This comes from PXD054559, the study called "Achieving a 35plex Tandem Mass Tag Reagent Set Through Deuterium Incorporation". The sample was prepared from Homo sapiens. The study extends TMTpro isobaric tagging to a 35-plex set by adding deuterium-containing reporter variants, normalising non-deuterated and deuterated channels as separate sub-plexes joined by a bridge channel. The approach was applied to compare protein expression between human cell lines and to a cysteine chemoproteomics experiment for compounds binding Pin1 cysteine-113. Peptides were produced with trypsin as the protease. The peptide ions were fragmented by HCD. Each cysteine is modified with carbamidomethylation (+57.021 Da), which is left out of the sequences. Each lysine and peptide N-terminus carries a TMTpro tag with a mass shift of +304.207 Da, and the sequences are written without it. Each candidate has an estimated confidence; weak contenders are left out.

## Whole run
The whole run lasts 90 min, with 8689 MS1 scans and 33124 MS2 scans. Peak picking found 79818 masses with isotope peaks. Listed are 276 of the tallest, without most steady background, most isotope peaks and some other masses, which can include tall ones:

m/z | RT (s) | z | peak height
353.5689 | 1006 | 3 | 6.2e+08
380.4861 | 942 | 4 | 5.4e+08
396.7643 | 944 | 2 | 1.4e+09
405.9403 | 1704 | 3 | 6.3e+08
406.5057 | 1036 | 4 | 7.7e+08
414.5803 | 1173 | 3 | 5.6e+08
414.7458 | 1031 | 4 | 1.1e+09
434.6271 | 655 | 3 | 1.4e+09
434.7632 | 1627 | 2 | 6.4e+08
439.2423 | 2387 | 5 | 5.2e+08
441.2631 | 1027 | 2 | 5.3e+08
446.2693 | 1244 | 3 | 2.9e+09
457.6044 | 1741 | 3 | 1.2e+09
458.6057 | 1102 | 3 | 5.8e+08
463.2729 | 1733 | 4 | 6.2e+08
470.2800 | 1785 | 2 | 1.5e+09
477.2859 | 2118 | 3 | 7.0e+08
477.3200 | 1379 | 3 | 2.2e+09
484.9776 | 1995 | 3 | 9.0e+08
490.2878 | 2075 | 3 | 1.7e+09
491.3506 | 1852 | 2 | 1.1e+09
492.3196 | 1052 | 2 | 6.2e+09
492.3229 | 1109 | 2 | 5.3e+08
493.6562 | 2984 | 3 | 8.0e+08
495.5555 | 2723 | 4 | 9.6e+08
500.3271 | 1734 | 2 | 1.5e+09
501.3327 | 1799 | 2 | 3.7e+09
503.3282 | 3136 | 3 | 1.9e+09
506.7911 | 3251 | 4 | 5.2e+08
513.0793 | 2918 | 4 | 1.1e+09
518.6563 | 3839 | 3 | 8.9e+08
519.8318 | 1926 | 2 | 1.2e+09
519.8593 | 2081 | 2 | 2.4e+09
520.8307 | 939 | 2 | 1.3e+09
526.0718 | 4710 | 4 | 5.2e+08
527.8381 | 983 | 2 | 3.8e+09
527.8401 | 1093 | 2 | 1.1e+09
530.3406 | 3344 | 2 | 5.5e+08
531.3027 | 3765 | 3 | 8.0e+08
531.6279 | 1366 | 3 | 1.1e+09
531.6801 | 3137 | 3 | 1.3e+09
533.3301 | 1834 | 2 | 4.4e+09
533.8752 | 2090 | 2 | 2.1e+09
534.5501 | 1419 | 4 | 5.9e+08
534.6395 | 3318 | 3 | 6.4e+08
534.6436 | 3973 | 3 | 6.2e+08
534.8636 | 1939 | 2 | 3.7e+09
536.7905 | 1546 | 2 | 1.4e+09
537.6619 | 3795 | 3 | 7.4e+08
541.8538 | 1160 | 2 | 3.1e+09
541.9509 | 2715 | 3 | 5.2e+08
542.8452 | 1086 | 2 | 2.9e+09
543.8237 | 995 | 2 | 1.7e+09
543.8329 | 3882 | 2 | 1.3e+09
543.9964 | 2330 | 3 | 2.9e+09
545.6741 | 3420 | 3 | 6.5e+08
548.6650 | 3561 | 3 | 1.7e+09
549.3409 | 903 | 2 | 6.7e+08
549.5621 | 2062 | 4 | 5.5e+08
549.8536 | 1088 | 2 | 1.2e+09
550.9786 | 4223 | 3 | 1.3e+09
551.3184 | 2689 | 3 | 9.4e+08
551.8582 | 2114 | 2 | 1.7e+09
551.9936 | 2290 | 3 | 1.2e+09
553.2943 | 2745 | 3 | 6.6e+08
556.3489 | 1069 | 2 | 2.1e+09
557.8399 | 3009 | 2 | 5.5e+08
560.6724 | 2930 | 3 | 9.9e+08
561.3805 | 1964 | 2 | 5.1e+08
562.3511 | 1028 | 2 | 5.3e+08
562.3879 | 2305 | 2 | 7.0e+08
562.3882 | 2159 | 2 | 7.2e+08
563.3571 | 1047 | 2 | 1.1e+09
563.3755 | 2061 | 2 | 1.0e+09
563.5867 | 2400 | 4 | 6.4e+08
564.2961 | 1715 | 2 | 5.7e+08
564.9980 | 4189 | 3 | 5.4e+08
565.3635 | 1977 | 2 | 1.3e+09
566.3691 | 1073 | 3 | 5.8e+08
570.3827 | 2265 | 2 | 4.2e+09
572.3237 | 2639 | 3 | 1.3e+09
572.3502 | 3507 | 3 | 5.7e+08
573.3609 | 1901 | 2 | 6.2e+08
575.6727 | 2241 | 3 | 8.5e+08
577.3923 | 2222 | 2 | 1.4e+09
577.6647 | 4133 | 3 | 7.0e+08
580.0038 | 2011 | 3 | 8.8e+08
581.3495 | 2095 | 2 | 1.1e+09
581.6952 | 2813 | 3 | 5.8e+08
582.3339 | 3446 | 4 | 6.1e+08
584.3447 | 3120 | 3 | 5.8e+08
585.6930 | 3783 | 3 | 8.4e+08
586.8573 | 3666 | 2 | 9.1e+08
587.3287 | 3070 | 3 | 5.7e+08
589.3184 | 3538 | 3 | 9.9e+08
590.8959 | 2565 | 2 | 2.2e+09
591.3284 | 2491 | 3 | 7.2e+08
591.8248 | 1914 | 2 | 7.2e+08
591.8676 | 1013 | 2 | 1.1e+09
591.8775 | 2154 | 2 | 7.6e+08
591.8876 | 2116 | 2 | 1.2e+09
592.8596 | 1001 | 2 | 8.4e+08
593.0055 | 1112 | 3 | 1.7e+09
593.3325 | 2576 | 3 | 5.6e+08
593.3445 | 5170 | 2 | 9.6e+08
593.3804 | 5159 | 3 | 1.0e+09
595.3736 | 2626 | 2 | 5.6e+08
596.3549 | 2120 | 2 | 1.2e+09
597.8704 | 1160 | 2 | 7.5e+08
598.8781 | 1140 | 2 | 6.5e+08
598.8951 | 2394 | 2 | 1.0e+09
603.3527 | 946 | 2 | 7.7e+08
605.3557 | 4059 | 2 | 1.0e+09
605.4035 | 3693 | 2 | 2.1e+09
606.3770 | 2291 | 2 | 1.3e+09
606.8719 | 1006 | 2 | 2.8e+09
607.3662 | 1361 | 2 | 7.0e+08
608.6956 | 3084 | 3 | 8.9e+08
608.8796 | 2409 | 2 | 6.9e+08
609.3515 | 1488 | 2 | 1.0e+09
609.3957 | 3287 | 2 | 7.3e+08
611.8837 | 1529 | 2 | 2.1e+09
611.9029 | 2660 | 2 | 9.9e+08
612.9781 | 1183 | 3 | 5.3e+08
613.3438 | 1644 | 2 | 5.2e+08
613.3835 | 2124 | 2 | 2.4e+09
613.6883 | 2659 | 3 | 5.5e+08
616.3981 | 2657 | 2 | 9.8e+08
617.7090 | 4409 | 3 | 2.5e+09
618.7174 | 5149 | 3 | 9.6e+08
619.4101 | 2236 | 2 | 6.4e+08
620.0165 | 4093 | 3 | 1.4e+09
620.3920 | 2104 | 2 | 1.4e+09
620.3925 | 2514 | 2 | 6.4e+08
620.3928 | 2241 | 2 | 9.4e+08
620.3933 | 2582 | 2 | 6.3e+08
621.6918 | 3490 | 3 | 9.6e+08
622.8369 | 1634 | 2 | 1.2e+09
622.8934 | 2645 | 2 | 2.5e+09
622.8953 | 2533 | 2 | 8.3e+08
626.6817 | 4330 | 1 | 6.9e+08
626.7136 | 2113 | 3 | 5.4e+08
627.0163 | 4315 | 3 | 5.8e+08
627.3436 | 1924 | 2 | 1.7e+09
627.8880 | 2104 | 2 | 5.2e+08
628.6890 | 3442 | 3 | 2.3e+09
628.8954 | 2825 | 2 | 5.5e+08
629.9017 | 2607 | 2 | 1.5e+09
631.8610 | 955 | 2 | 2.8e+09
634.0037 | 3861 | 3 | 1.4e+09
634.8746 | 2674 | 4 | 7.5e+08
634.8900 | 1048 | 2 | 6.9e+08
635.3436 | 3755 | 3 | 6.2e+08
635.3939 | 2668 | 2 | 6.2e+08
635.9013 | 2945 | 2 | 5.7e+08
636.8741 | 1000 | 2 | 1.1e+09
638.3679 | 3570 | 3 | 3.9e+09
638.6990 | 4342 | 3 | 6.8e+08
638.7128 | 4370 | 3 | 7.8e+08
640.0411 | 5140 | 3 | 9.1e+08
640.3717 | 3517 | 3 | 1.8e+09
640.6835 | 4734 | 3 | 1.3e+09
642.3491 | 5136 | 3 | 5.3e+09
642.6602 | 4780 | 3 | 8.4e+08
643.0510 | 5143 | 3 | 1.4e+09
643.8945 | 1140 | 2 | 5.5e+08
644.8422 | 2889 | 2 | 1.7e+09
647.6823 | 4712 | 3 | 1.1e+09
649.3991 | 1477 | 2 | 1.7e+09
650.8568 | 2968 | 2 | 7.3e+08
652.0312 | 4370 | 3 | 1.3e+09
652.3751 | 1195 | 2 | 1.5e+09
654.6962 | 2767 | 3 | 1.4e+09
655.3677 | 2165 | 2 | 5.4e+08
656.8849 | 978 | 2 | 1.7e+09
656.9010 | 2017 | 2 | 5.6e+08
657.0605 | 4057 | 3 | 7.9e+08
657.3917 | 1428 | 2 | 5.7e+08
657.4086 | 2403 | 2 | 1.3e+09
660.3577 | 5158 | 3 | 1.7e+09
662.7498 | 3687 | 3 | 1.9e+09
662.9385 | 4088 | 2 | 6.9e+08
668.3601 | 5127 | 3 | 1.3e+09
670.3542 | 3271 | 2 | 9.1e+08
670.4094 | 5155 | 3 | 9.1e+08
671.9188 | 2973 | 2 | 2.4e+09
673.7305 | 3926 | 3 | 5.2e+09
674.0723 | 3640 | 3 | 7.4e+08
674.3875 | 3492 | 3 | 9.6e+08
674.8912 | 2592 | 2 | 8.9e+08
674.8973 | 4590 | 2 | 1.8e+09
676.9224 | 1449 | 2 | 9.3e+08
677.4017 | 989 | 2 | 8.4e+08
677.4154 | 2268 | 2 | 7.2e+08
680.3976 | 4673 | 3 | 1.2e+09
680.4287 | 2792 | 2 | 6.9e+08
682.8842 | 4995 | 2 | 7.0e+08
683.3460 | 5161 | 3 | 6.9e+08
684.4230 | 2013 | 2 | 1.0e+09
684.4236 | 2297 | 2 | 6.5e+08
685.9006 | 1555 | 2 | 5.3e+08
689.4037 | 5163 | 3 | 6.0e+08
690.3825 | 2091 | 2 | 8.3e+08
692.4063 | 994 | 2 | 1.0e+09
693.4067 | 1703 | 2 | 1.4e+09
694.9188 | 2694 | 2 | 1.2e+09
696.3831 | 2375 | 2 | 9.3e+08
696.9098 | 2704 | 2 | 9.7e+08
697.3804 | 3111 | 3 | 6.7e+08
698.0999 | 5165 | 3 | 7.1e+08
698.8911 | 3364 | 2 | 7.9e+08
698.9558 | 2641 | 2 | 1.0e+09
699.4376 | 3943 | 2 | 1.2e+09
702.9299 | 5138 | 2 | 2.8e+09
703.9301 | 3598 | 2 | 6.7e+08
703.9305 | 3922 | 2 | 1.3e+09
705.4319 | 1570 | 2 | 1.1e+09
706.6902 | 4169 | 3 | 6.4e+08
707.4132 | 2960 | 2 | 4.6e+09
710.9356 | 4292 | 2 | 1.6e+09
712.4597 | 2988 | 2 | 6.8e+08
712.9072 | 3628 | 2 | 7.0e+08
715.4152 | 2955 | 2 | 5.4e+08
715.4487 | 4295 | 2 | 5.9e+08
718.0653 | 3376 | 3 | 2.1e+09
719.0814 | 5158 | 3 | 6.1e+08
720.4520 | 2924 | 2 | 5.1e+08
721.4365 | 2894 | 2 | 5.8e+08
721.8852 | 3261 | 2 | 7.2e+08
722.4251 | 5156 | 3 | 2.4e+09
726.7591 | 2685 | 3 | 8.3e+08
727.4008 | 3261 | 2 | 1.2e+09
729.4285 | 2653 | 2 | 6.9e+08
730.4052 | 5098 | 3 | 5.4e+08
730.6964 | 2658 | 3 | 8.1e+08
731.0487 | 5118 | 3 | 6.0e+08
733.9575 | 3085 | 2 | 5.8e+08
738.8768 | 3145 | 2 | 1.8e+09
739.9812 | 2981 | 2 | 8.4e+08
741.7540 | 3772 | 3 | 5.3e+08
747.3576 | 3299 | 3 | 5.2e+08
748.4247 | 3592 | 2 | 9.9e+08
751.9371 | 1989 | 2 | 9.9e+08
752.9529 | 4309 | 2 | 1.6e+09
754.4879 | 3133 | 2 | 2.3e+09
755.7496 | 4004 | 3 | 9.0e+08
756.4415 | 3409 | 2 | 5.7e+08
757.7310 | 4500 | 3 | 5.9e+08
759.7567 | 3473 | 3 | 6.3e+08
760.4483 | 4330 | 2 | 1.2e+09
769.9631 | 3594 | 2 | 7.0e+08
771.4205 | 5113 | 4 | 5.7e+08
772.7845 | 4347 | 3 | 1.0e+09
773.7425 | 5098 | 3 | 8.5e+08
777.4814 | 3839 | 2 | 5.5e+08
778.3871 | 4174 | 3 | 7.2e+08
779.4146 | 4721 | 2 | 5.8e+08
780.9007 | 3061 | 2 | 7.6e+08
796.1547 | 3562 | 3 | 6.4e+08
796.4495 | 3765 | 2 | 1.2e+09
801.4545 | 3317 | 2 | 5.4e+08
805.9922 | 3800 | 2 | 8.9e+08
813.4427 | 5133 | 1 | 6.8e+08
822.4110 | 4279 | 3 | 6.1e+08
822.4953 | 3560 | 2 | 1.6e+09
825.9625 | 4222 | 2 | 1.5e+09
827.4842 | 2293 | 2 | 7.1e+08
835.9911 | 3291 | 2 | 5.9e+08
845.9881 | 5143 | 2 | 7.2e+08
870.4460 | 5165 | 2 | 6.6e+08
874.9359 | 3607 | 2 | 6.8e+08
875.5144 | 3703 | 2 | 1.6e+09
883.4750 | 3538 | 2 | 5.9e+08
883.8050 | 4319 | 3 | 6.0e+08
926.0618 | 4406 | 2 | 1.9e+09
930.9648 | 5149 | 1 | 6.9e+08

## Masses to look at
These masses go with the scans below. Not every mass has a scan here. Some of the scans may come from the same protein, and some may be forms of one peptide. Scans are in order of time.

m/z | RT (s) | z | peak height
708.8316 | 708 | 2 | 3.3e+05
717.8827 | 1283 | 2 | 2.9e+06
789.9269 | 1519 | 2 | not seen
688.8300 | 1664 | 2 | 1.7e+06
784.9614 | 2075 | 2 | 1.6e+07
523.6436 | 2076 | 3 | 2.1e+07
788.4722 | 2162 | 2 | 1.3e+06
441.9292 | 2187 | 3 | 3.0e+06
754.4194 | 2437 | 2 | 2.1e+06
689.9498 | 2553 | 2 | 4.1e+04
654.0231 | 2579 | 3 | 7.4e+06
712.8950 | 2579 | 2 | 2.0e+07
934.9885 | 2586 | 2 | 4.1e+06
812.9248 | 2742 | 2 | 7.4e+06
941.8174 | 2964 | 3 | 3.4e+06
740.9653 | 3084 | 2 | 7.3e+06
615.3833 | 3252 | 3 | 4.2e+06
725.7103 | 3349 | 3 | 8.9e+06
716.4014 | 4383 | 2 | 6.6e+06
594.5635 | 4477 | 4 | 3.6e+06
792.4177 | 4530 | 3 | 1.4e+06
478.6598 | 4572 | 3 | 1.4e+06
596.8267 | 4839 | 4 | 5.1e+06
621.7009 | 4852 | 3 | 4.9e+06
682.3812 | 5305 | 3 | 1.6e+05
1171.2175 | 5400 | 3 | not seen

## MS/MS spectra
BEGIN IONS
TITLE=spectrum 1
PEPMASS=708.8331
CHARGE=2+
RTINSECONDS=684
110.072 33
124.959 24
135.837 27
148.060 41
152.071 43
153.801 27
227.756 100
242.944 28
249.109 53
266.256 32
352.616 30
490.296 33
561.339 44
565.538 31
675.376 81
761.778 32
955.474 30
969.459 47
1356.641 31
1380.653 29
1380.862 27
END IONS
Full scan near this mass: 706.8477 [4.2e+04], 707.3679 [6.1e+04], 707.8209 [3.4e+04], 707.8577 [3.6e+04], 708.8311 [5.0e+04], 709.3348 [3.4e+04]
Peak annotations: none made
Proposed peptides: unassigned

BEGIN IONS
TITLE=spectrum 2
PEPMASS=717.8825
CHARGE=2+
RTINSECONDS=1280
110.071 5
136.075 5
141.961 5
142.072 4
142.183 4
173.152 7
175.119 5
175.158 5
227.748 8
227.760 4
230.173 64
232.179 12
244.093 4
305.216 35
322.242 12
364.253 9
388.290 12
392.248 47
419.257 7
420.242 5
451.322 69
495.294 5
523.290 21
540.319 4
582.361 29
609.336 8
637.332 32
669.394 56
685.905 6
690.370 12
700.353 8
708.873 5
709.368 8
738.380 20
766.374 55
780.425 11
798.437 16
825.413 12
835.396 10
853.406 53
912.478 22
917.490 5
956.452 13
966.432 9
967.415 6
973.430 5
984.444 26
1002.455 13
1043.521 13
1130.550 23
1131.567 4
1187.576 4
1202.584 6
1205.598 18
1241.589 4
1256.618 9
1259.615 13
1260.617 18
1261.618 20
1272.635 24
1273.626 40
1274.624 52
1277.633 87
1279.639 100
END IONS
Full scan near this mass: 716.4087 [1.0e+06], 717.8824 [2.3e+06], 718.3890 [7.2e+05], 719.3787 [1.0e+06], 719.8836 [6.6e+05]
Peak annotations:
m/z 244.09: internal-NE
m/z 305.22: whole tag
m/z 364.25: a1
m/z 392.25: b1
m/z 451.32: y1
m/z 495.29: a2
m/z 523.29: b2
m/z 582.36: y2
m/z 609.34: a3
m/z 637.33: b3
m/z 669.39: y3
m/z 708.87: precursor-H2O^2
m/z 709.37: precursor-NH3^2
m/z 738.38: a4
m/z 766.37: b4
m/z 780.43: y4-H2O
m/z 798.44: y4
m/z 825.41: a5
m/z 835.40: b5-H2O
m/z 853.41: b5
m/z 912.48: y5
m/z 956.45: a6
m/z 966.43: b6-H2O
m/z 967.42: b6-NH3
m/z 984.44: b6
m/z 1043.52: y6
Proposed peptides:
1) SMNESMK | 99%

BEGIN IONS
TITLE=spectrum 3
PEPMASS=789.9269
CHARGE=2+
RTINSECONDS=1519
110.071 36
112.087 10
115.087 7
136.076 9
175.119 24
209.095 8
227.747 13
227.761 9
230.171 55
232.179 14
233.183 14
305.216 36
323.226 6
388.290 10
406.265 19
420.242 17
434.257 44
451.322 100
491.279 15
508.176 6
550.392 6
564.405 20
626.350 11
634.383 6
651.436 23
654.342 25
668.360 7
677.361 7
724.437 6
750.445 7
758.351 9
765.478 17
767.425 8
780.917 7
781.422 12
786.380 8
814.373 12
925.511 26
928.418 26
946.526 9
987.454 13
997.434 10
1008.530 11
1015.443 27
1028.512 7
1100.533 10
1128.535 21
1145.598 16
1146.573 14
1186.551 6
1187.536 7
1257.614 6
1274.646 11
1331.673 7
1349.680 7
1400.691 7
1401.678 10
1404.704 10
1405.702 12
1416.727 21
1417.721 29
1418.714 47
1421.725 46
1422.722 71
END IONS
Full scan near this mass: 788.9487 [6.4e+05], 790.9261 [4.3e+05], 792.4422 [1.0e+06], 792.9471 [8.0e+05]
Peak annotations:
m/z 136.08: immonium Y
m/z 305.22: whole tag
m/z 406.27: a1
m/z 434.26: b1
m/z 451.32: y1
m/z 491.28: b2
m/z 564.41: y2
m/z 626.35: a3
m/z 651.44: y3
m/z 654.34: b3
m/z 765.48: y4
m/z 780.92: precursor-H2O^2
m/z 781.42: precursor-H2O^2 iso1
m/z 786.38: a4
m/z 814.37: b4
m/z 925.51: y5
m/z 928.42: b5
m/z 987.45: a6
m/z 997.43: b6-H2O
m/z 1015.44: b6
m/z 1100.53: a7
m/z 1128.54: b7
m/z 1145.60: y7
Proposed peptides:
1) EGYCNSLK | 99%

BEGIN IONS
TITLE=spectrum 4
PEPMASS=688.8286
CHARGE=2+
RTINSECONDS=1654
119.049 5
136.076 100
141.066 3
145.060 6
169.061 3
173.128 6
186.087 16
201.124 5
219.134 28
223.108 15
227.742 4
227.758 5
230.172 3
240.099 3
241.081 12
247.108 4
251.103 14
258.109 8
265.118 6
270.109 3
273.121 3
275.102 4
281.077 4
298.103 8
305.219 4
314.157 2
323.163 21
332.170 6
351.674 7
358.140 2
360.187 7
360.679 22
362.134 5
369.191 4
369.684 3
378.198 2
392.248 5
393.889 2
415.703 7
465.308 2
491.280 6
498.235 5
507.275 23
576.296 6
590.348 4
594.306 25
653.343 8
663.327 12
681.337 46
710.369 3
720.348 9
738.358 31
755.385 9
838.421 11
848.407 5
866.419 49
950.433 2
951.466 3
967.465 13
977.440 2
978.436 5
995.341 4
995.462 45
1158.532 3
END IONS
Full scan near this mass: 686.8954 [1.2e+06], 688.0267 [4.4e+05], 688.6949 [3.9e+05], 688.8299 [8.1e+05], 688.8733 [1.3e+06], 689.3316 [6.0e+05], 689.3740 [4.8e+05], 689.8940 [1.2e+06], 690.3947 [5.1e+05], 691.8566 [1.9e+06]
Peak annotations:
m/z 136.08: immonium Y
m/z 145.06: internal-SG
m/z 186.09: internal-GQ
m/z 201.12: y2-H2O
m/z 219.13: y2
m/z 223.11: internal-YS-CO
m/z 240.10: internal-QE-H2O
m/z 251.10: internal-YS
m/z 258.11: internal-QE
m/z 273.12: internal-SGQ
m/z 392.25: b1
m/z 507.28: b2
m/z 576.30: b3-H2O
m/z 594.31: b3
m/z 653.34: a4
m/z 663.33: b4-H2O
m/z 681.34: b4
m/z 710.37: a5
m/z 720.35: b5-H2O
m/z 738.36: b5
m/z 838.42: a6
m/z 848.41: b6-H2O
m/z 866.42: b6
m/z 967.47: a7
m/z 978.44: b7-NH3
m/z 995.46: b7
m/z 1158.53: b8
Proposed peptides:
1) SDSSGQEYSL | 99%

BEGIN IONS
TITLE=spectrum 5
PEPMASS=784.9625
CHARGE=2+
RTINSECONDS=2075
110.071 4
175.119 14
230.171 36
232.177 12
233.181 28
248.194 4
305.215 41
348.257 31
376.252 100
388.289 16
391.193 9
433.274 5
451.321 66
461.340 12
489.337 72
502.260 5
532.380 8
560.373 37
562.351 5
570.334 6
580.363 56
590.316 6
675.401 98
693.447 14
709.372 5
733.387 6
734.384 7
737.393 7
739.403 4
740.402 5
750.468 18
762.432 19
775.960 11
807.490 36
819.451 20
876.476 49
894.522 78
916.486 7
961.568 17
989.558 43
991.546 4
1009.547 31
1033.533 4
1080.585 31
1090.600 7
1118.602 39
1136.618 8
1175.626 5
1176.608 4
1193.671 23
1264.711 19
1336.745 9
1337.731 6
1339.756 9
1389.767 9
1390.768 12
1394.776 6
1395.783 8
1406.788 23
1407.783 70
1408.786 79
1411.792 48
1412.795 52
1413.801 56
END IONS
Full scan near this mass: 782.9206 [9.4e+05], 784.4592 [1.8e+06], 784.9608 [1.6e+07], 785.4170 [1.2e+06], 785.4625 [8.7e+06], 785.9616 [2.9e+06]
Peak annotations:
m/z 305.22: whole tag
m/z 348.26: a1
m/z 376.25: b1
m/z 451.32: y1
m/z 461.34: a2
m/z 489.34: b2
m/z 532.38: a3
m/z 560.37: b3
m/z 562.35: y2-H2O
m/z 580.36: y2
m/z 675.40: b4
m/z 693.45: y3
m/z 750.47: y4
m/z 762.43: b5
m/z 775.96: precursor-H2O^2
m/z 807.49: y5
m/z 819.45: b6
m/z 876.48: b7
m/z 894.52: y6
m/z 961.57: a8
m/z 989.56: b8
m/z 991.55: y7-H2O
m/z 1009.55: y7
m/z 1080.59: y8
m/z 1090.60: a9
m/z 1118.60: b9
m/z 1193.67: y9
Proposed peptides:
1) ALADSGGIEK | 99%

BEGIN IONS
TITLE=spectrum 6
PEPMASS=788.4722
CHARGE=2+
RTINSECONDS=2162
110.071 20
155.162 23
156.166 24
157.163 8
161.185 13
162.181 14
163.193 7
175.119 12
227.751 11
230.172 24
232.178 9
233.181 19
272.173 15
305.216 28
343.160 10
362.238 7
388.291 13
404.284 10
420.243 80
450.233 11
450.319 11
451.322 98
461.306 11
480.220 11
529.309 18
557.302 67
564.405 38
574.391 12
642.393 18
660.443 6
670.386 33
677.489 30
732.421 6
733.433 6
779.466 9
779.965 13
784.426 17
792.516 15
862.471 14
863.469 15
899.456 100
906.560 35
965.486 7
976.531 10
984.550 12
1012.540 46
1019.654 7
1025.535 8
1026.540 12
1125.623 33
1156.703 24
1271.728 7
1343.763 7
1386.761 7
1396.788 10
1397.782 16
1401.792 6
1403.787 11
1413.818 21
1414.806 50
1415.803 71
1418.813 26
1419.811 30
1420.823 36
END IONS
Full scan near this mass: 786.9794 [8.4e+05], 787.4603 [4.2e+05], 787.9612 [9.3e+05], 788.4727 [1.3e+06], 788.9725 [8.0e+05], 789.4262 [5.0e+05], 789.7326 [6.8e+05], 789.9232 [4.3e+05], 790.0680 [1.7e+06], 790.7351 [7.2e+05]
Peak annotations:
m/z 110.07: immonium H
m/z 305.22: whole tag
m/z 343.16: internal-IND
m/z 420.24: b1
m/z 450.23: b5^2
m/z 451.32: y1
m/z 480.22: internal-HIND
m/z 529.31: a2
m/z 557.30: b2
m/z 564.41: y2
m/z 642.39: a3
m/z 670.39: b3
m/z 677.49: y3
m/z 779.47: precursor-H2O^2
m/z 779.97: precursor-NH3^2
m/z 784.43: b4
m/z 792.52: y4
m/z 899.46: b5
m/z 906.56: y5
m/z 984.55: a6
m/z 1012.54: b6
m/z 1019.65: y6
m/z 1125.62: b7
m/z 1156.70: y7
Proposed peptides:
1) DHINDIIK | 99%

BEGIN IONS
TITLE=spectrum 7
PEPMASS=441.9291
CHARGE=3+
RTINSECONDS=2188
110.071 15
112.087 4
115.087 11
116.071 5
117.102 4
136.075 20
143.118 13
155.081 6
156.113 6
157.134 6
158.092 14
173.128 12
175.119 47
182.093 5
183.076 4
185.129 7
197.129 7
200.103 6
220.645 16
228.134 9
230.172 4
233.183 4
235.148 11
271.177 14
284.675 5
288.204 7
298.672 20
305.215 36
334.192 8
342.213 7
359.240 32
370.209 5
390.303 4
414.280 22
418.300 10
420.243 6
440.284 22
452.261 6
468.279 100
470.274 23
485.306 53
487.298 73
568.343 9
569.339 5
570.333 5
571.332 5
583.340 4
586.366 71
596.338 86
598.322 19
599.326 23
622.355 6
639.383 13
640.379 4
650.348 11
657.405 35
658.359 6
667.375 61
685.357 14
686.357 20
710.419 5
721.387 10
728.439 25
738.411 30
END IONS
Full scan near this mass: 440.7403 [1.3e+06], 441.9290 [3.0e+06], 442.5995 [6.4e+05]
Peak annotations:
m/z 112.09: immonium R-NH3
m/z 136.08: immonium Y
m/z 157.13: internal-AL-CO
m/z 158.09: y1-NH3
m/z 175.12: y1
m/z 185.13: internal-AL
m/z 200.10: internal-QA
m/z 228.13: internal-VQ
m/z 271.18: y2-NH3
m/z 288.20: y2
m/z 305.22: whole tag
m/z 342.21: y3-NH3
m/z 359.24: y3
m/z 370.21: internal-QAAV
m/z 420.24: y8-NH3^2
m/z 440.28: a1
m/z 468.28: b1
m/z 470.27: y4-NH3
m/z 487.30: y4
m/z 568.34: a2
m/z 569.34: y5-NH3
m/z 586.37: y5
m/z 596.34: b2
m/z 639.38: a3
m/z 640.38: y6-NH3
m/z 650.35: b3-NH3
m/z 657.41: y6
m/z 667.38: b3
m/z 710.42: a4
m/z 721.39: b4-NH3
m/z 728.44: y7
m/z 738.41: b4
Proposed peptides:
1) YQAAVQALR | 99%

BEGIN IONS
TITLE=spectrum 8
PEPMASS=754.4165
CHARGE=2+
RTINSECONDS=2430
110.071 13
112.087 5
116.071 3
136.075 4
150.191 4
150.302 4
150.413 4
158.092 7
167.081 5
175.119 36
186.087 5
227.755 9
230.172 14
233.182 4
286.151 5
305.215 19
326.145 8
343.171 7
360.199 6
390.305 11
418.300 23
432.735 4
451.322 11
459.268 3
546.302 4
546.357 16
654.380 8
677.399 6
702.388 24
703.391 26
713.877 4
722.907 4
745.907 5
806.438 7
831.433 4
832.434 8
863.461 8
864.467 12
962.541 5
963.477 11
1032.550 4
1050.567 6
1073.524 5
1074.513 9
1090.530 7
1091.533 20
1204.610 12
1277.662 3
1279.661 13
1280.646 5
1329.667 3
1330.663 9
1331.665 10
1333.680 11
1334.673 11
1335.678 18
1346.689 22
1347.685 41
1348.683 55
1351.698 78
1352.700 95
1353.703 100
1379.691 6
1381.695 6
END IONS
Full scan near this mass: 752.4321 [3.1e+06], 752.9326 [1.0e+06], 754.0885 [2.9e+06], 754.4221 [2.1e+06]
Peak annotations:
m/z 112.09: immonium R-NH3
m/z 158.09: y1-NH3
m/z 175.12: y1
m/z 286.15: y2-NH3
m/z 305.22: whole tag
m/z 343.17: y3-NH3
m/z 360.20: y3
m/z 390.31: a1
m/z 418.30: b1
m/z 459.27: y4
m/z 546.30: y5
m/z 546.36: b2
m/z 677.40: b3
m/z 702.39: y7
m/z 745.91: precursor-NH3^2
m/z 806.44: b4
m/z 831.43: y8
m/z 863.46: b5
m/z 962.54: b6
m/z 1090.53: y10
Proposed peptides:
1) LQMEGVSVGQR | 99%

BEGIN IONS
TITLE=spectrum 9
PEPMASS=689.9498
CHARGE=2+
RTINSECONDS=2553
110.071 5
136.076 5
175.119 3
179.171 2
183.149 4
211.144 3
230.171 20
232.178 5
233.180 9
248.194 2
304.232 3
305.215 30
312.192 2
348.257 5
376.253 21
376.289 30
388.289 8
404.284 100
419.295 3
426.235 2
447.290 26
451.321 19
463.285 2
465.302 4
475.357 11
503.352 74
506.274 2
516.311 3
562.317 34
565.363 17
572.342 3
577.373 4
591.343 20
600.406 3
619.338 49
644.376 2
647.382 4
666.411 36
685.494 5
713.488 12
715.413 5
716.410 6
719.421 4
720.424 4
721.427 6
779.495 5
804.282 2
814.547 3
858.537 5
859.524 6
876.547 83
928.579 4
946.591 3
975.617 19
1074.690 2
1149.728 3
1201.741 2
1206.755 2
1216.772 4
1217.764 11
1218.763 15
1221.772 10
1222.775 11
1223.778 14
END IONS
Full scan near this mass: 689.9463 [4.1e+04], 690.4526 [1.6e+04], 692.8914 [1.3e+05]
Peak annotations:
m/z 183.15: internal-PI-CO
m/z 211.14: internal-PI
m/z 305.22: whole tag
m/z 312.19: internal-PIT
m/z 376.29: a1
m/z 404.28: b1
m/z 426.24: internal-PITN
m/z 451.32: y1
m/z 475.36: a2
m/z 503.35: b2
m/z 565.36: y2
m/z 600.41: b3
m/z 666.41: y3
m/z 685.49: a4
m/z 713.49: b4
m/z 779.50: y4
m/z 858.54: y5-H2O
m/z 859.52: y5-NH3
m/z 876.55: y5
m/z 928.58: b6
m/z 975.62: y6
Proposed peptides:
1) VVPITNK | 99%

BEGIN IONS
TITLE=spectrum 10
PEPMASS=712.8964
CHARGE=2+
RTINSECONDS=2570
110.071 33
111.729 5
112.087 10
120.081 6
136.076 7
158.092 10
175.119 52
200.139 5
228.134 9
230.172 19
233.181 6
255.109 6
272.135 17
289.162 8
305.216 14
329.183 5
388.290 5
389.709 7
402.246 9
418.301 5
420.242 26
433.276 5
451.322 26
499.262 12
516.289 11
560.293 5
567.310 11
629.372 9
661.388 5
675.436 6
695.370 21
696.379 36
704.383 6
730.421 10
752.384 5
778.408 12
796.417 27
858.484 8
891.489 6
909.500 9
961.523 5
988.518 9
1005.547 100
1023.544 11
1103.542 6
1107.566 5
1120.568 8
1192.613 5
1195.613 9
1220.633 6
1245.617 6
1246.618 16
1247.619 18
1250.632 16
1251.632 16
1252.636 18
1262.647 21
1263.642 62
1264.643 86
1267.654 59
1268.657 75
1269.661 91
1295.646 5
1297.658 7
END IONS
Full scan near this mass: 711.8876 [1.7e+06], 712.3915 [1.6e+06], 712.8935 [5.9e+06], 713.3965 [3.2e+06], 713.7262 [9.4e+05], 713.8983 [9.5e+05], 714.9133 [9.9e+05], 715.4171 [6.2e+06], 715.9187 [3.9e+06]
Peak annotations:
m/z 112.09: immonium R-NH3
m/z 120.08: immonium F
m/z 158.09: y1-NH3
m/z 175.12: y1
m/z 272.14: y2-NH3
m/z 289.16: y2
m/z 305.22: whole tag
m/z 329.18: internal-TIN
m/z 402.25: y3
m/z 420.24: b1
m/z 499.26: y4-NH3
m/z 516.29: y4
m/z 567.31: b2
m/z 629.37: y5
m/z 695.37: b3
m/z 704.38: precursor-NH3^2
m/z 730.42: y6
m/z 778.41: b4-H2O
m/z 796.42: b4
m/z 858.48: y7
m/z 891.49: b5-H2O
m/z 909.50: b5
m/z 988.52: y8-NH3
m/z 1005.55: y8
m/z 1023.54: b6
Proposed peptides:
1) DFQTINLNR | 99%

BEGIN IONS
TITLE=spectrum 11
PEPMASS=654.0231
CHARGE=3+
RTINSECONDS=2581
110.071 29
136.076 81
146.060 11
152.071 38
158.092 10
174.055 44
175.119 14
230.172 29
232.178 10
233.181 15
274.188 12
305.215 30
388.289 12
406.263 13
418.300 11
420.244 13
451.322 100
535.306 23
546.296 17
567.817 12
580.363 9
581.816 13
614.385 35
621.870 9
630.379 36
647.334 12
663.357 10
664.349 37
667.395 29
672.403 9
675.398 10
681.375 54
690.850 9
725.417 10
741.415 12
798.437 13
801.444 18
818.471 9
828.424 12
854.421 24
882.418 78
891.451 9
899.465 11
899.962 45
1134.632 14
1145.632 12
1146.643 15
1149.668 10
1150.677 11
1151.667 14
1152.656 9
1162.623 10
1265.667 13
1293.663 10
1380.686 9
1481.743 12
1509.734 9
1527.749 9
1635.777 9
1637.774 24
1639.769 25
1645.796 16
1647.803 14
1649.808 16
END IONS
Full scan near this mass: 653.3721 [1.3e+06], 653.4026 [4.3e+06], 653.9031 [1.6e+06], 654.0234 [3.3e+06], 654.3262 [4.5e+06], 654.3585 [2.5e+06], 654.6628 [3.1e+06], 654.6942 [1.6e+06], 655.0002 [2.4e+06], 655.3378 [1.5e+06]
Peak annotations:
m/z 305.22: whole tag
m/z 420.24: b1
m/z 451.32: y1
m/z 546.30: b6^2
m/z 580.36: y2
m/z 581.82: b7^2
m/z 647.33: b8^2
m/z 667.40: y3
m/z 672.40: b3-NH3
m/z 690.85: b9^2
m/z 798.44: y4
m/z 801.44: b4-NH3
m/z 818.47: b4
m/z 1134.63: a7
m/z 1162.62: b7
m/z 1265.67: a8
m/z 1293.66: b8
m/z 1380.69: b9
m/z 1481.74: a10
m/z 1509.73: b10
Proposed peptides:
1) DRIELCAMSEK | 99%

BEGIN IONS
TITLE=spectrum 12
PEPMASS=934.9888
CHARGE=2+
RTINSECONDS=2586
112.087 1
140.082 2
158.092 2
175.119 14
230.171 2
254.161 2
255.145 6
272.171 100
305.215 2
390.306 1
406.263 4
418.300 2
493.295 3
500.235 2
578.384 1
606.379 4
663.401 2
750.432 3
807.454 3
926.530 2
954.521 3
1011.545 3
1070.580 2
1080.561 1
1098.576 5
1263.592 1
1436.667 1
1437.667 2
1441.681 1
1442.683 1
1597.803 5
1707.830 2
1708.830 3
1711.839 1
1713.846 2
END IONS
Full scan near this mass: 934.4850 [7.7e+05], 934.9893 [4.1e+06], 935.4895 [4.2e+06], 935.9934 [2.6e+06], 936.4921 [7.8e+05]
Peak annotations:
m/z 112.09: immonium R-NH3
m/z 158.09: y1-NH3
m/z 175.12: y1
m/z 254.16: y2-H2O
m/z 255.15: y2-NH3
m/z 272.17: y2
m/z 305.22: whole tag
m/z 406.26: b1
m/z 493.30: b2
m/z 500.24: internal-PSVTD
m/z 578.38: a3
m/z 606.38: b3
m/z 663.40: b4
m/z 750.43: b5
m/z 807.45: b6
m/z 926.53: a7
m/z 954.52: b7
m/z 1011.55: b8
m/z 1070.58: a9
m/z 1080.56: b9-H2O
m/z 1098.58: b9
m/z 1263.59: y13
m/z 1597.80: b14
Proposed peptides:
1) TSLGSGFGSPSVTDPR | 99%

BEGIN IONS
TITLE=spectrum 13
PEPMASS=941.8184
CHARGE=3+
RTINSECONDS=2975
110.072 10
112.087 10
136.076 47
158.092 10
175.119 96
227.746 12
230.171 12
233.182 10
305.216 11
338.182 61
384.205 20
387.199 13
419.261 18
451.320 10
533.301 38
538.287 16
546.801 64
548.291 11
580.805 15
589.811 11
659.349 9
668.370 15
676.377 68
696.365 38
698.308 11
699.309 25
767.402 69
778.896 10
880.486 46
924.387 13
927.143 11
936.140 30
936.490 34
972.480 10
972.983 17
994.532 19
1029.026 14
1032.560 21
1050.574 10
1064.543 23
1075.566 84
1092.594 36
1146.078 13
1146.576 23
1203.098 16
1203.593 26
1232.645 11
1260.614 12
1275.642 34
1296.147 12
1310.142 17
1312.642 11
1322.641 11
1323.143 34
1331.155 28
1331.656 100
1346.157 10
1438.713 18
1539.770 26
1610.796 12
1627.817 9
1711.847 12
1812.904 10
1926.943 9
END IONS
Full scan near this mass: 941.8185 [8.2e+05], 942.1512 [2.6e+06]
Peak annotations:
m/z 112.09: immonium R-NH3
m/z 136.08: immonium Y
m/z 158.09: y1-NH3
m/z 175.12: y1
m/z 305.22: whole tag
m/z 338.18: y2
m/z 419.26: b1
m/z 533.30: b2
m/z 538.29: y8-NH3^2
m/z 546.80: y8^2
m/z 659.35: y5-NH3
m/z 668.37: a3
m/z 676.38: y5
m/z 696.37: b3
m/z 767.40: b4
m/z 778.90: y12^2
m/z 880.49: b5
m/z 936.14: precursor-NH3^3
m/z 972.48: y16^2
m/z 972.98: y16^2 iso1
m/z 994.53: b6
m/z 1029.03: y17^2
m/z 1064.54: y18^2
m/z 1075.57: y8-NH3
m/z 1092.59: y8
m/z 1146.08: y19^2
m/z 1146.58: y19^2 iso1
m/z 1203.10: y20^2
m/z 1203.59: y20^2 iso1
m/z 1275.64: y10-NH3
m/z 1438.71: y11-NH3
m/z 1539.77: y12-NH3
m/z 1610.80: y13-NH3
m/z 1627.82: y13
m/z 1711.85: y14-NH3
m/z 1812.90: y15-NH3
m/z 1926.94: y16-NH3
Proposed peptides:
1) NNYALNTTATYAEPYRPIQYR | 99%

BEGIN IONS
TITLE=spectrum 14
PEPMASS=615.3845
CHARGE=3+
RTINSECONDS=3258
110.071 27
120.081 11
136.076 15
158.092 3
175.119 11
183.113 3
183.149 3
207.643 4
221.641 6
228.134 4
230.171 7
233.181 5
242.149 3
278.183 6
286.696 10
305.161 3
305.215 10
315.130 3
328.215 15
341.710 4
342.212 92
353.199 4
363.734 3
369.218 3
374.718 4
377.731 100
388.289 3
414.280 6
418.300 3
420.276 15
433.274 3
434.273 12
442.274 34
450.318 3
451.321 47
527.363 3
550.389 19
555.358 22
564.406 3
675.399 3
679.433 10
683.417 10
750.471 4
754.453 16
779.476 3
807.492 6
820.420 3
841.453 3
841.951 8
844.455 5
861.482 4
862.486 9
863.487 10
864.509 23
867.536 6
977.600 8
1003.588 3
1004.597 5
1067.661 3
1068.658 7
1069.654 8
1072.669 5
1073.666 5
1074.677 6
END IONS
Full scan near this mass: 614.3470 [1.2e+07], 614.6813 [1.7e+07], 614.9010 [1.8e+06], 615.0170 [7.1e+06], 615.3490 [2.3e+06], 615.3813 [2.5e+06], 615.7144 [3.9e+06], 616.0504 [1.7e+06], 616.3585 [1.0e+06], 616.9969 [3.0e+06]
Peak annotations:
m/z 110.07: immonium H
m/z 221.64: b1^2
m/z 228.13: internal-LGG
m/z 242.15: internal-LQ
m/z 278.18: b2^2
m/z 305.22: whole tag
m/z 315.13: internal-GGAE
m/z 342.21: b3^2
m/z 369.22: b4-NH3^2
m/z 377.73: b4^2
m/z 414.28: a1
m/z 434.27: b5^2
m/z 442.27: b1
m/z 451.32: y1
m/z 527.36: a2
m/z 550.39: y2
m/z 555.36: b2
m/z 679.43: y3
m/z 683.42: b3
m/z 750.47: y4
m/z 754.45: b4
m/z 807.49: y5
m/z 864.51: y6
m/z 867.54: b5
m/z 977.60: y7
m/z 1072.67: y8-H2O
m/z 1073.67: y8-H2O iso1
m/z 1074.68: y8-H2O iso2
Proposed peptides:
1) HLQAILGGAEVK | 90%

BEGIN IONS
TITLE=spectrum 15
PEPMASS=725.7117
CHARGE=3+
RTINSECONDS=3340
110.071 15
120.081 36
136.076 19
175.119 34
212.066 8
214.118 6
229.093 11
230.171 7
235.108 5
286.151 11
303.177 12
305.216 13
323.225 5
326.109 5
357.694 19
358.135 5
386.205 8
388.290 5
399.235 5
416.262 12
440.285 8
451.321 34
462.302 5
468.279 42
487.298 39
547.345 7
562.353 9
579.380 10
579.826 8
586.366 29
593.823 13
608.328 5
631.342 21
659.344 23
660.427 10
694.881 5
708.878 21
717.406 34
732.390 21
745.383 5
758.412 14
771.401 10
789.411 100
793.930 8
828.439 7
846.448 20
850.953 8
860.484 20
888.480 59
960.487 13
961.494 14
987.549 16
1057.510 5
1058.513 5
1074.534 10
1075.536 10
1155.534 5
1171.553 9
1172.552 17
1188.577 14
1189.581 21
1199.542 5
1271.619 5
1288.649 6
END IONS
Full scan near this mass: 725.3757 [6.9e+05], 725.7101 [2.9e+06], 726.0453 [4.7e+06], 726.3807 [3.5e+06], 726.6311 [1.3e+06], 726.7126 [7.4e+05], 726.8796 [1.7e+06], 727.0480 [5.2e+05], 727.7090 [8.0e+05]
Peak annotations:
m/z 136.08: immonium Y
m/z 175.12: y1
m/z 214.12: internal-VN
m/z 229.09: internal-NN
m/z 286.15: y2-NH3
m/z 303.18: y2
m/z 305.22: whole tag
m/z 358.14: internal-NNE
m/z 399.24: y3-NH3
m/z 416.26: y3
m/z 440.29: a1
m/z 468.28: b1
m/z 487.30: y4
m/z 586.37: y5
m/z 631.34: b2
m/z 717.41: y6
m/z 732.39: b3
m/z 771.40: b4-H2O
m/z 789.41: b4
m/z 828.44: y7-H2O
m/z 846.45: y7
m/z 860.48: a5
m/z 888.48: b5
m/z 960.49: y8
m/z 961.49: y8 iso1
m/z 987.55: b6
m/z 1057.51: y9-NH3
m/z 1058.51: y9-NH3 iso1
m/z 1074.53: y9
m/z 1075.54: y9 iso1
m/z 1171.55: y10-NH3
m/z 1188.58: y10
Proposed peptides:
1) YYTGVVNNNEMVALQR | 99%

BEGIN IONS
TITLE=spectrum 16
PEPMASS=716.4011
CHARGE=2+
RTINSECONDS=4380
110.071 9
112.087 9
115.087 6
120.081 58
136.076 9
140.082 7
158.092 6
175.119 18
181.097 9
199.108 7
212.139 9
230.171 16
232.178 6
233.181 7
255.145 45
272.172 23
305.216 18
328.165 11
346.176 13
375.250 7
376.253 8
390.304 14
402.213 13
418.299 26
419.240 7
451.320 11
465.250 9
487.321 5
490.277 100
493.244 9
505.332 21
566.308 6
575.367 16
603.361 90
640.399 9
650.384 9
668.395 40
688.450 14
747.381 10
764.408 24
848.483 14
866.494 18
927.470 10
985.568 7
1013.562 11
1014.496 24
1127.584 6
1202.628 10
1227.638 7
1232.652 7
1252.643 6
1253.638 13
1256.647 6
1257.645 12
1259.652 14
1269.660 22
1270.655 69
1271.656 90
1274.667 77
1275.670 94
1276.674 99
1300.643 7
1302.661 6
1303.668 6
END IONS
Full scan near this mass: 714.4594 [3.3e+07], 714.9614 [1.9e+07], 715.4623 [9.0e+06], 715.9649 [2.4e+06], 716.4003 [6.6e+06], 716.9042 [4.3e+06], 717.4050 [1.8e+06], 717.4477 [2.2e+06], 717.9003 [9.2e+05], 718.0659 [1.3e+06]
Peak annotations:
m/z 112.09: immonium R-NH3
m/z 120.08: immonium F
m/z 136.08: immonium Y
m/z 158.09: y1-NH3
m/z 175.12: y1
m/z 255.15: y2-NH3
m/z 272.17: y2
m/z 305.22: whole tag
m/z 328.17: internal-PTF-H2O
m/z 346.18: internal-PTF
m/z 390.30: a1
m/z 402.21: y3-NH3
m/z 418.30: b1
m/z 419.24: y3
m/z 487.32: b2-H2O
m/z 493.24: internal-PTFF
m/z 505.33: b2
m/z 566.31: y4
m/z 640.40: a3
m/z 650.38: b3-H2O
m/z 668.40: b3
m/z 747.38: y6-NH3
m/z 764.41: y6
m/z 848.48: b5-H2O
m/z 866.49: b5
m/z 927.47: y7
m/z 985.57: a6
m/z 1013.56: b6
m/z 1014.50: y8
Proposed peptides:
1) LSYPTFFPR | 99%

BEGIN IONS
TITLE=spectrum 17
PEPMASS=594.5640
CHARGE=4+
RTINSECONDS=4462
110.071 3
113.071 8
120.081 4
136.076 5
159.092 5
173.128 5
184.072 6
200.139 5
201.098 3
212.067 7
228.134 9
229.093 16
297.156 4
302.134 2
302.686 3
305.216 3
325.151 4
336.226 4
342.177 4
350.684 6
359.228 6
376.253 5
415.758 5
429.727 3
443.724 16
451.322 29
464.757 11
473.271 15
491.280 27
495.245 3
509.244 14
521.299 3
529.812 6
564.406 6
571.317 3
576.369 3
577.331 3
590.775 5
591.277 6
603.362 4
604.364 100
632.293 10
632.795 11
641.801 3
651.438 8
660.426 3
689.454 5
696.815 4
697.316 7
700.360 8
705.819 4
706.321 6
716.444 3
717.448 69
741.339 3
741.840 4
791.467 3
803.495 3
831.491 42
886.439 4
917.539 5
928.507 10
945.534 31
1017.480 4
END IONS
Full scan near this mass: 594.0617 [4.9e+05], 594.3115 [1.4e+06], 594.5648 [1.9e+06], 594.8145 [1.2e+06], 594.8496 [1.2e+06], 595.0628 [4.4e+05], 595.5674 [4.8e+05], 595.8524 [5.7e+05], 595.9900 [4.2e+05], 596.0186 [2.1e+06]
Peak annotations:
m/z 110.07: immonium H
m/z 136.08: immonium Y
m/z 159.09: immonium W
m/z 302.13: internal-TEA
m/z 305.22: whole tag
m/z 350.68: b3^2
m/z 443.72: b4^2
m/z 451.32: y1
m/z 509.24: b5^2
m/z 564.41: y2
m/z 571.32: b2
m/z 590.78: b6^2
m/z 591.28: b6^2 iso1
m/z 632.29: b7-H2O^2
m/z 632.80: b7-H2O^2 iso1
m/z 651.44: y3
m/z 696.82: b8-H2O^2
m/z 697.32: b8-H2O^2 iso1
m/z 700.36: b3
m/z 705.82: b8^2
m/z 706.32: b8^2 iso1
m/z 741.34: b9^2
m/z 741.84: b9^2 iso1
m/z 886.44: b4
m/z 1017.48: b5
Proposed peptides:
1) EHEWMYTEALESLK via the M+1 peak | 99%

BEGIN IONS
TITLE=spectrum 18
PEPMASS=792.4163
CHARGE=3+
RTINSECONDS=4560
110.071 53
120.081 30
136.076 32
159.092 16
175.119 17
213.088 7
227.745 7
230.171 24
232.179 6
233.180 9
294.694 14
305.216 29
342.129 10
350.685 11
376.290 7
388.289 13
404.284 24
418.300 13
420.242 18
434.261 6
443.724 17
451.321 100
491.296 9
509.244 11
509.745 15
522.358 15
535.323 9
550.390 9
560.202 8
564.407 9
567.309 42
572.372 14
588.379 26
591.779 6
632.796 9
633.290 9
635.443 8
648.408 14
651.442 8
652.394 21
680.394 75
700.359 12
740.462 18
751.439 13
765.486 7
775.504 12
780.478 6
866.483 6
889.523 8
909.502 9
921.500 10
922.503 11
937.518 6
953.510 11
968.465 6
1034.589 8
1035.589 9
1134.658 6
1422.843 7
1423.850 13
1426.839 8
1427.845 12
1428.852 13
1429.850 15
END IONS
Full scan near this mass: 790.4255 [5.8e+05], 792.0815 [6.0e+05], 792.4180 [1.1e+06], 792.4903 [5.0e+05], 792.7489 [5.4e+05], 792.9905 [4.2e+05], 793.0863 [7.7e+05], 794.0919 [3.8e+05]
Peak annotations:
m/z 110.07: immonium H
m/z 136.08: immonium Y
m/z 159.09: immonium W
m/z 305.22: whole tag
m/z 350.69: b3^2
m/z 434.26: b1
m/z 443.72: b4^2
m/z 451.32: y1
m/z 509.24: b5^2
m/z 509.75: b5^2 iso1
m/z 564.41: y2
m/z 651.44: y3
m/z 700.36: b3
m/z 780.48: y4
Proposed peptides:
1) EHEWMYTEALESLK via the M+1 peak | 99%

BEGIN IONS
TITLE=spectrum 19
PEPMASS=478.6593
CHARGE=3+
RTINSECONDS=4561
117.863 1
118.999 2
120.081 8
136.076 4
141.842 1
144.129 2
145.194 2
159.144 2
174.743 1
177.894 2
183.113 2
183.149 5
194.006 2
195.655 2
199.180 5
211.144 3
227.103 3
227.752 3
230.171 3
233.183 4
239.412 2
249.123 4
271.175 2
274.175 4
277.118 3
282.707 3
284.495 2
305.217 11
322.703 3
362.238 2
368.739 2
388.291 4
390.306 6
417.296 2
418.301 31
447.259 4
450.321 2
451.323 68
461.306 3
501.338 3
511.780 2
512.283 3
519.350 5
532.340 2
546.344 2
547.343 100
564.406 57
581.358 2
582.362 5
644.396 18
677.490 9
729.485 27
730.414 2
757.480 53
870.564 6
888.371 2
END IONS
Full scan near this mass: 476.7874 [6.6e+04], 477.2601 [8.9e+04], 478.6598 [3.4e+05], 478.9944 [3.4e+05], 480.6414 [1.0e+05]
Peak annotations:
m/z 183.15: internal-PL-CO
m/z 211.14: internal-PL
m/z 227.10: internal-EP
m/z 282.71: y2^2
m/z 305.22: whole tag
m/z 390.31: a1
m/z 418.30: b1
m/z 451.32: y1
m/z 519.35: a2
m/z 547.34: b2
m/z 564.41: y2
m/z 644.40: b3
m/z 677.49: y3
m/z 729.49: a4
m/z 757.48: b4
m/z 870.56: b5
Proposed peptides:
1) LEPLILK | 50%
2) LEPILLK | 30%
3) IEPILLK | 5%
4) LEPLLLK | 5%
These differ only by I and L, which have the same mass.

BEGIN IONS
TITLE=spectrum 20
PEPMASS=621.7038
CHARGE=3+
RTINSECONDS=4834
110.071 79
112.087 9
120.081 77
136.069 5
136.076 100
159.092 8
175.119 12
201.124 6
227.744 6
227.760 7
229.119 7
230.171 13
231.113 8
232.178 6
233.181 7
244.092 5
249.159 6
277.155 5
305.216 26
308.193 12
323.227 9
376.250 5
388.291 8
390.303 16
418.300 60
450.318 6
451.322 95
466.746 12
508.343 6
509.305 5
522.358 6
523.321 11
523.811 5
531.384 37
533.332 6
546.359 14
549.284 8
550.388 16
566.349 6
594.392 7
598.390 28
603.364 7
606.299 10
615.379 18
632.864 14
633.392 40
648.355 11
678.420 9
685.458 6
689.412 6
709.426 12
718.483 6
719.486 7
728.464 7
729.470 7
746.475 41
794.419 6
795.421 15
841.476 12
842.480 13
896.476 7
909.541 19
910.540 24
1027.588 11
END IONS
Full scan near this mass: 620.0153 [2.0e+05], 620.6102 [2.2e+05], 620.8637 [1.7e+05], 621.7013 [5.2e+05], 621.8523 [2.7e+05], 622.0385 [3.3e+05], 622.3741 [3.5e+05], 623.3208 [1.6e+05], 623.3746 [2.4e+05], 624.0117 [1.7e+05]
Peak annotations:
m/z 120.08: immonium F
m/z 136.08: immonium Y
m/z 201.12: internal-SL
m/z 229.12: internal-ID
m/z 244.09: internal-DQ
m/z 249.16: internal-LY-CO
m/z 277.16: internal-LY
m/z 305.22: whole tag
m/z 390.30: a1
m/z 418.30: b1
m/z 451.32: y1
m/z 546.36: b2
m/z 598.39: y2
m/z 615.38: b3-H2O
m/z 633.39: b3
m/z 709.43: y3-NH3
m/z 718.48: a4
m/z 728.46: b4-H2O
m/z 746.48: b4
m/z 841.48: y4
m/z 909.54: b5
Proposed peptides:
1) LQSLYIDQFK | 99%

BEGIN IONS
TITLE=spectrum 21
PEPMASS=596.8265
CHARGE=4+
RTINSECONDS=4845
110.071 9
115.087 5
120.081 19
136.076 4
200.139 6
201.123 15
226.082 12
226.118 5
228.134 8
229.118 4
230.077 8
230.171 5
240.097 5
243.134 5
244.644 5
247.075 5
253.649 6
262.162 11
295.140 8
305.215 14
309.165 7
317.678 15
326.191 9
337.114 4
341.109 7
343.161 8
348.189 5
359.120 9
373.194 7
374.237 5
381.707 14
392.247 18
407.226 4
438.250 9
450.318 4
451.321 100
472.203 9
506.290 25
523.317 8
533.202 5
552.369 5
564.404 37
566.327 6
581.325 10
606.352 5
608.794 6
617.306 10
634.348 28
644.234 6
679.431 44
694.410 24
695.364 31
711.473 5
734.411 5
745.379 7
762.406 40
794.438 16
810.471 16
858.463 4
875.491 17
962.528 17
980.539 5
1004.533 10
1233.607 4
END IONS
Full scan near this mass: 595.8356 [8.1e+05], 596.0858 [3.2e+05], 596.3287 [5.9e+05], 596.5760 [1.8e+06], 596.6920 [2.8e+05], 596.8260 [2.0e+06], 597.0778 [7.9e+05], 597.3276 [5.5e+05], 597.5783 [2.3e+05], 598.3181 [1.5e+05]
Peak annotations:
m/z 200.14: internal-LN-CO
m/z 201.12: internal-DL-CO
m/z 228.13: internal-LN
m/z 229.12: internal-DL
m/z 230.08: internal-ND
m/z 243.13: internal-LE
m/z 247.08: internal-MD
m/z 305.22: whole tag
m/z 341.11: internal-END-H2O
m/z 343.16: internal-NDL
m/z 359.12: internal-END
m/z 392.25: b1
m/z 451.32: y1
m/z 472.20: internal-LEND
m/z 506.29: b2
m/z 564.40: y2
m/z 606.35: a3
m/z 634.35: b3
m/z 679.43: y3
m/z 734.41: a4
m/z 745.38: b4-NH3
m/z 762.41: b4
m/z 810.47: y4
m/z 858.46: b5-NH3
m/z 875.49: b5
m/z 1004.53: b6
m/z 1233.61: b8
Proposed peptides:
1) SNQQLENDLNLMDIK via the M+1 peak | 98%

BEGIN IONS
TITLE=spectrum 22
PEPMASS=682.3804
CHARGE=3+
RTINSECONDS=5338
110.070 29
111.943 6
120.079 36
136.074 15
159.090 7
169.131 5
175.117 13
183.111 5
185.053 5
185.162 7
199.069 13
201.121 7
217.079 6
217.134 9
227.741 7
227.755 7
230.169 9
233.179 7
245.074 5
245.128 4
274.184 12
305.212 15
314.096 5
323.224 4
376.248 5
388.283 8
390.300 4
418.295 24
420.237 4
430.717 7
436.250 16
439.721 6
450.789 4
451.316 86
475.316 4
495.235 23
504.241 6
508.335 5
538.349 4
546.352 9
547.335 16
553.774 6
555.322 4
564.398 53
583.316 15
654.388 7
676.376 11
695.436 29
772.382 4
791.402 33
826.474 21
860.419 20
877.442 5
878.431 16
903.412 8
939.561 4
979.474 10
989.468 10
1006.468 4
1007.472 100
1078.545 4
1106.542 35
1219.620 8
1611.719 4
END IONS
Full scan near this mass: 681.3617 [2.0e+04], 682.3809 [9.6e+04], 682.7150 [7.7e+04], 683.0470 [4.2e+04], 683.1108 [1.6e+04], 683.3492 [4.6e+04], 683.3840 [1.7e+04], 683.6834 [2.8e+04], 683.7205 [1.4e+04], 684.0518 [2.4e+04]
Peak annotations:
m/z 199.07: internal-SE-H2O
m/z 217.08: internal-SE
m/z 217.13: internal-LM-CO
m/z 245.07: internal-ED
m/z 245.13: internal-LM
m/z 305.21: whole tag
m/z 390.30: a1
m/z 418.30: b1
m/z 451.32: y1
m/z 547.34: b2
m/z 564.40: y2
m/z 676.38: b3
m/z 695.44: y3
m/z 791.40: b4
m/z 826.47: y4
m/z 860.42: b5-H2O
m/z 878.43: b5
m/z 939.56: y5
m/z 979.47: a6
m/z 989.47: b6-H2O
m/z 1007.47: b6
m/z 1078.55: a7
m/z 1106.54: b7
m/z 1219.62: b8
Proposed peptides:
1) IEEDSEVLMMIK | 99%

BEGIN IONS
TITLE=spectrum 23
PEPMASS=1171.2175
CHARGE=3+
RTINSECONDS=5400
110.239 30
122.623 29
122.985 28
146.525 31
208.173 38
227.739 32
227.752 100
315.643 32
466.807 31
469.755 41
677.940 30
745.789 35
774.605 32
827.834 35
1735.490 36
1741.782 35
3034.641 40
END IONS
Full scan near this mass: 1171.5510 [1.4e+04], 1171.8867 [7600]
Peak annotations: none made
Proposed peptides: no confident match

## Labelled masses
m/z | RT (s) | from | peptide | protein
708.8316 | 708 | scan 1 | unassigned | -
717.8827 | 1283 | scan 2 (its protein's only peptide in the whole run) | SMNESMK | PLGRKT (rests on one peptide)
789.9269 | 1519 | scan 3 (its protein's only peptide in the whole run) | EGYCNSLK | COA5 (rests on one peptide)
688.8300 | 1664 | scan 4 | SDSSGQEYSL | KCTD3
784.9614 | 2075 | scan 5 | ALADSGGIEK | PKP4
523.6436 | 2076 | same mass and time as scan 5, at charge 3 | ALADSGGIEK | PKP4
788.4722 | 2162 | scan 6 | DHINDIIK | IQGAP1
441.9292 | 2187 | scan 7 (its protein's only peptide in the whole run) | YQAAVQALR | SHMT1 (rests on one peptide)
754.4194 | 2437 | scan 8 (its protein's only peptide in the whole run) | LQMEGVSVGQR | TTC38 (rests on one peptide)
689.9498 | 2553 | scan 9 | VVPITNK | KCTD3
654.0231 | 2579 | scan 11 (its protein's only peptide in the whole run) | DRIELCAMSEK | SMARCAD1 (rests on one peptide)
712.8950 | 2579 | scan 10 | DFQTINLNR | KCTD3
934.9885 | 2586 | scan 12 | TSLGSGFGSPSVTDPR | PKP4
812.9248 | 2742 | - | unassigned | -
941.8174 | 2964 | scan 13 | NNYALNTTATYAEPYRPIQYR | PKP4
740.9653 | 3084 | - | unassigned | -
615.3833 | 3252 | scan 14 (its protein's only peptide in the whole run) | HLQAILGGAEVK | ERCC6 (rests on one peptide)
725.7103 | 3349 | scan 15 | YYTGVVNNNEMVALQR | HLTF
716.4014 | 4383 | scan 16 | LSYPTFFPR | HLTF
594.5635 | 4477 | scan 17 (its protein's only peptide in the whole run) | EHEWMYTEALESLK via the M+1 peak | SMARCAD1 (rests on one peptide)
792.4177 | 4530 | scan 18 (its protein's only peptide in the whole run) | EHEWMYTEALESLK via the M+1 peak | SMARCAD1 (rests on one peptide)
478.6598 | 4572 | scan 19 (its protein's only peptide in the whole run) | LEPLILK (I or L uncertain) | DDHD1 (or a close relative) (rests on one peptide)
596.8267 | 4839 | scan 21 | SNQQLENDLNLMDIK via the M+1 peak | IQGAP1
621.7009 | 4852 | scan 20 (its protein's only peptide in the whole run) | LQSLYIDQFK | KANSL2 (rests on one peptide)
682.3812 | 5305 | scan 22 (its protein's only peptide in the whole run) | IEEDSEVLMMIK | CUTA (rests on one peptide)
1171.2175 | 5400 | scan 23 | unassigned | -

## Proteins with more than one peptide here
- Scans 4, 9 and 10: 3 peptides of BTB/POZ domain-containing protein KCTD3 (KCTD3, Q9Y597). These scans cover residues 504-510, 670-678 and 806-815 of its 815 residues.
- Scans 5, 12 and 13: 3 peptides of Plakophilin-4 (PKP4, Q99569). These scans cover residues 239-254, 468-488 and 955-964 of its 1192 residues.
- Scans 6 and 21: 2 peptides of Ras GTPase-activating-like protein IQGAP1 (IQGAP1, P46940). These scans cover residues 834-841 and 902-916 of its 1657 residues.
- Scans 11, 17 and 18: 2 peptides of SWI/SNF-related matrix-associated actin-dependent regulator of chromatin subfamily A containing DEAD/H box 1 (SMARCAD1, Q9H4L7). These scans cover residues 277-290 and 736-746 of its 1026 residues.
- Scans 15 and 16: 2 peptides of Helicase-like transcription factor (HLTF, Q14527). These scans cover residues 28-36 and 72-87 of its 1009 residues.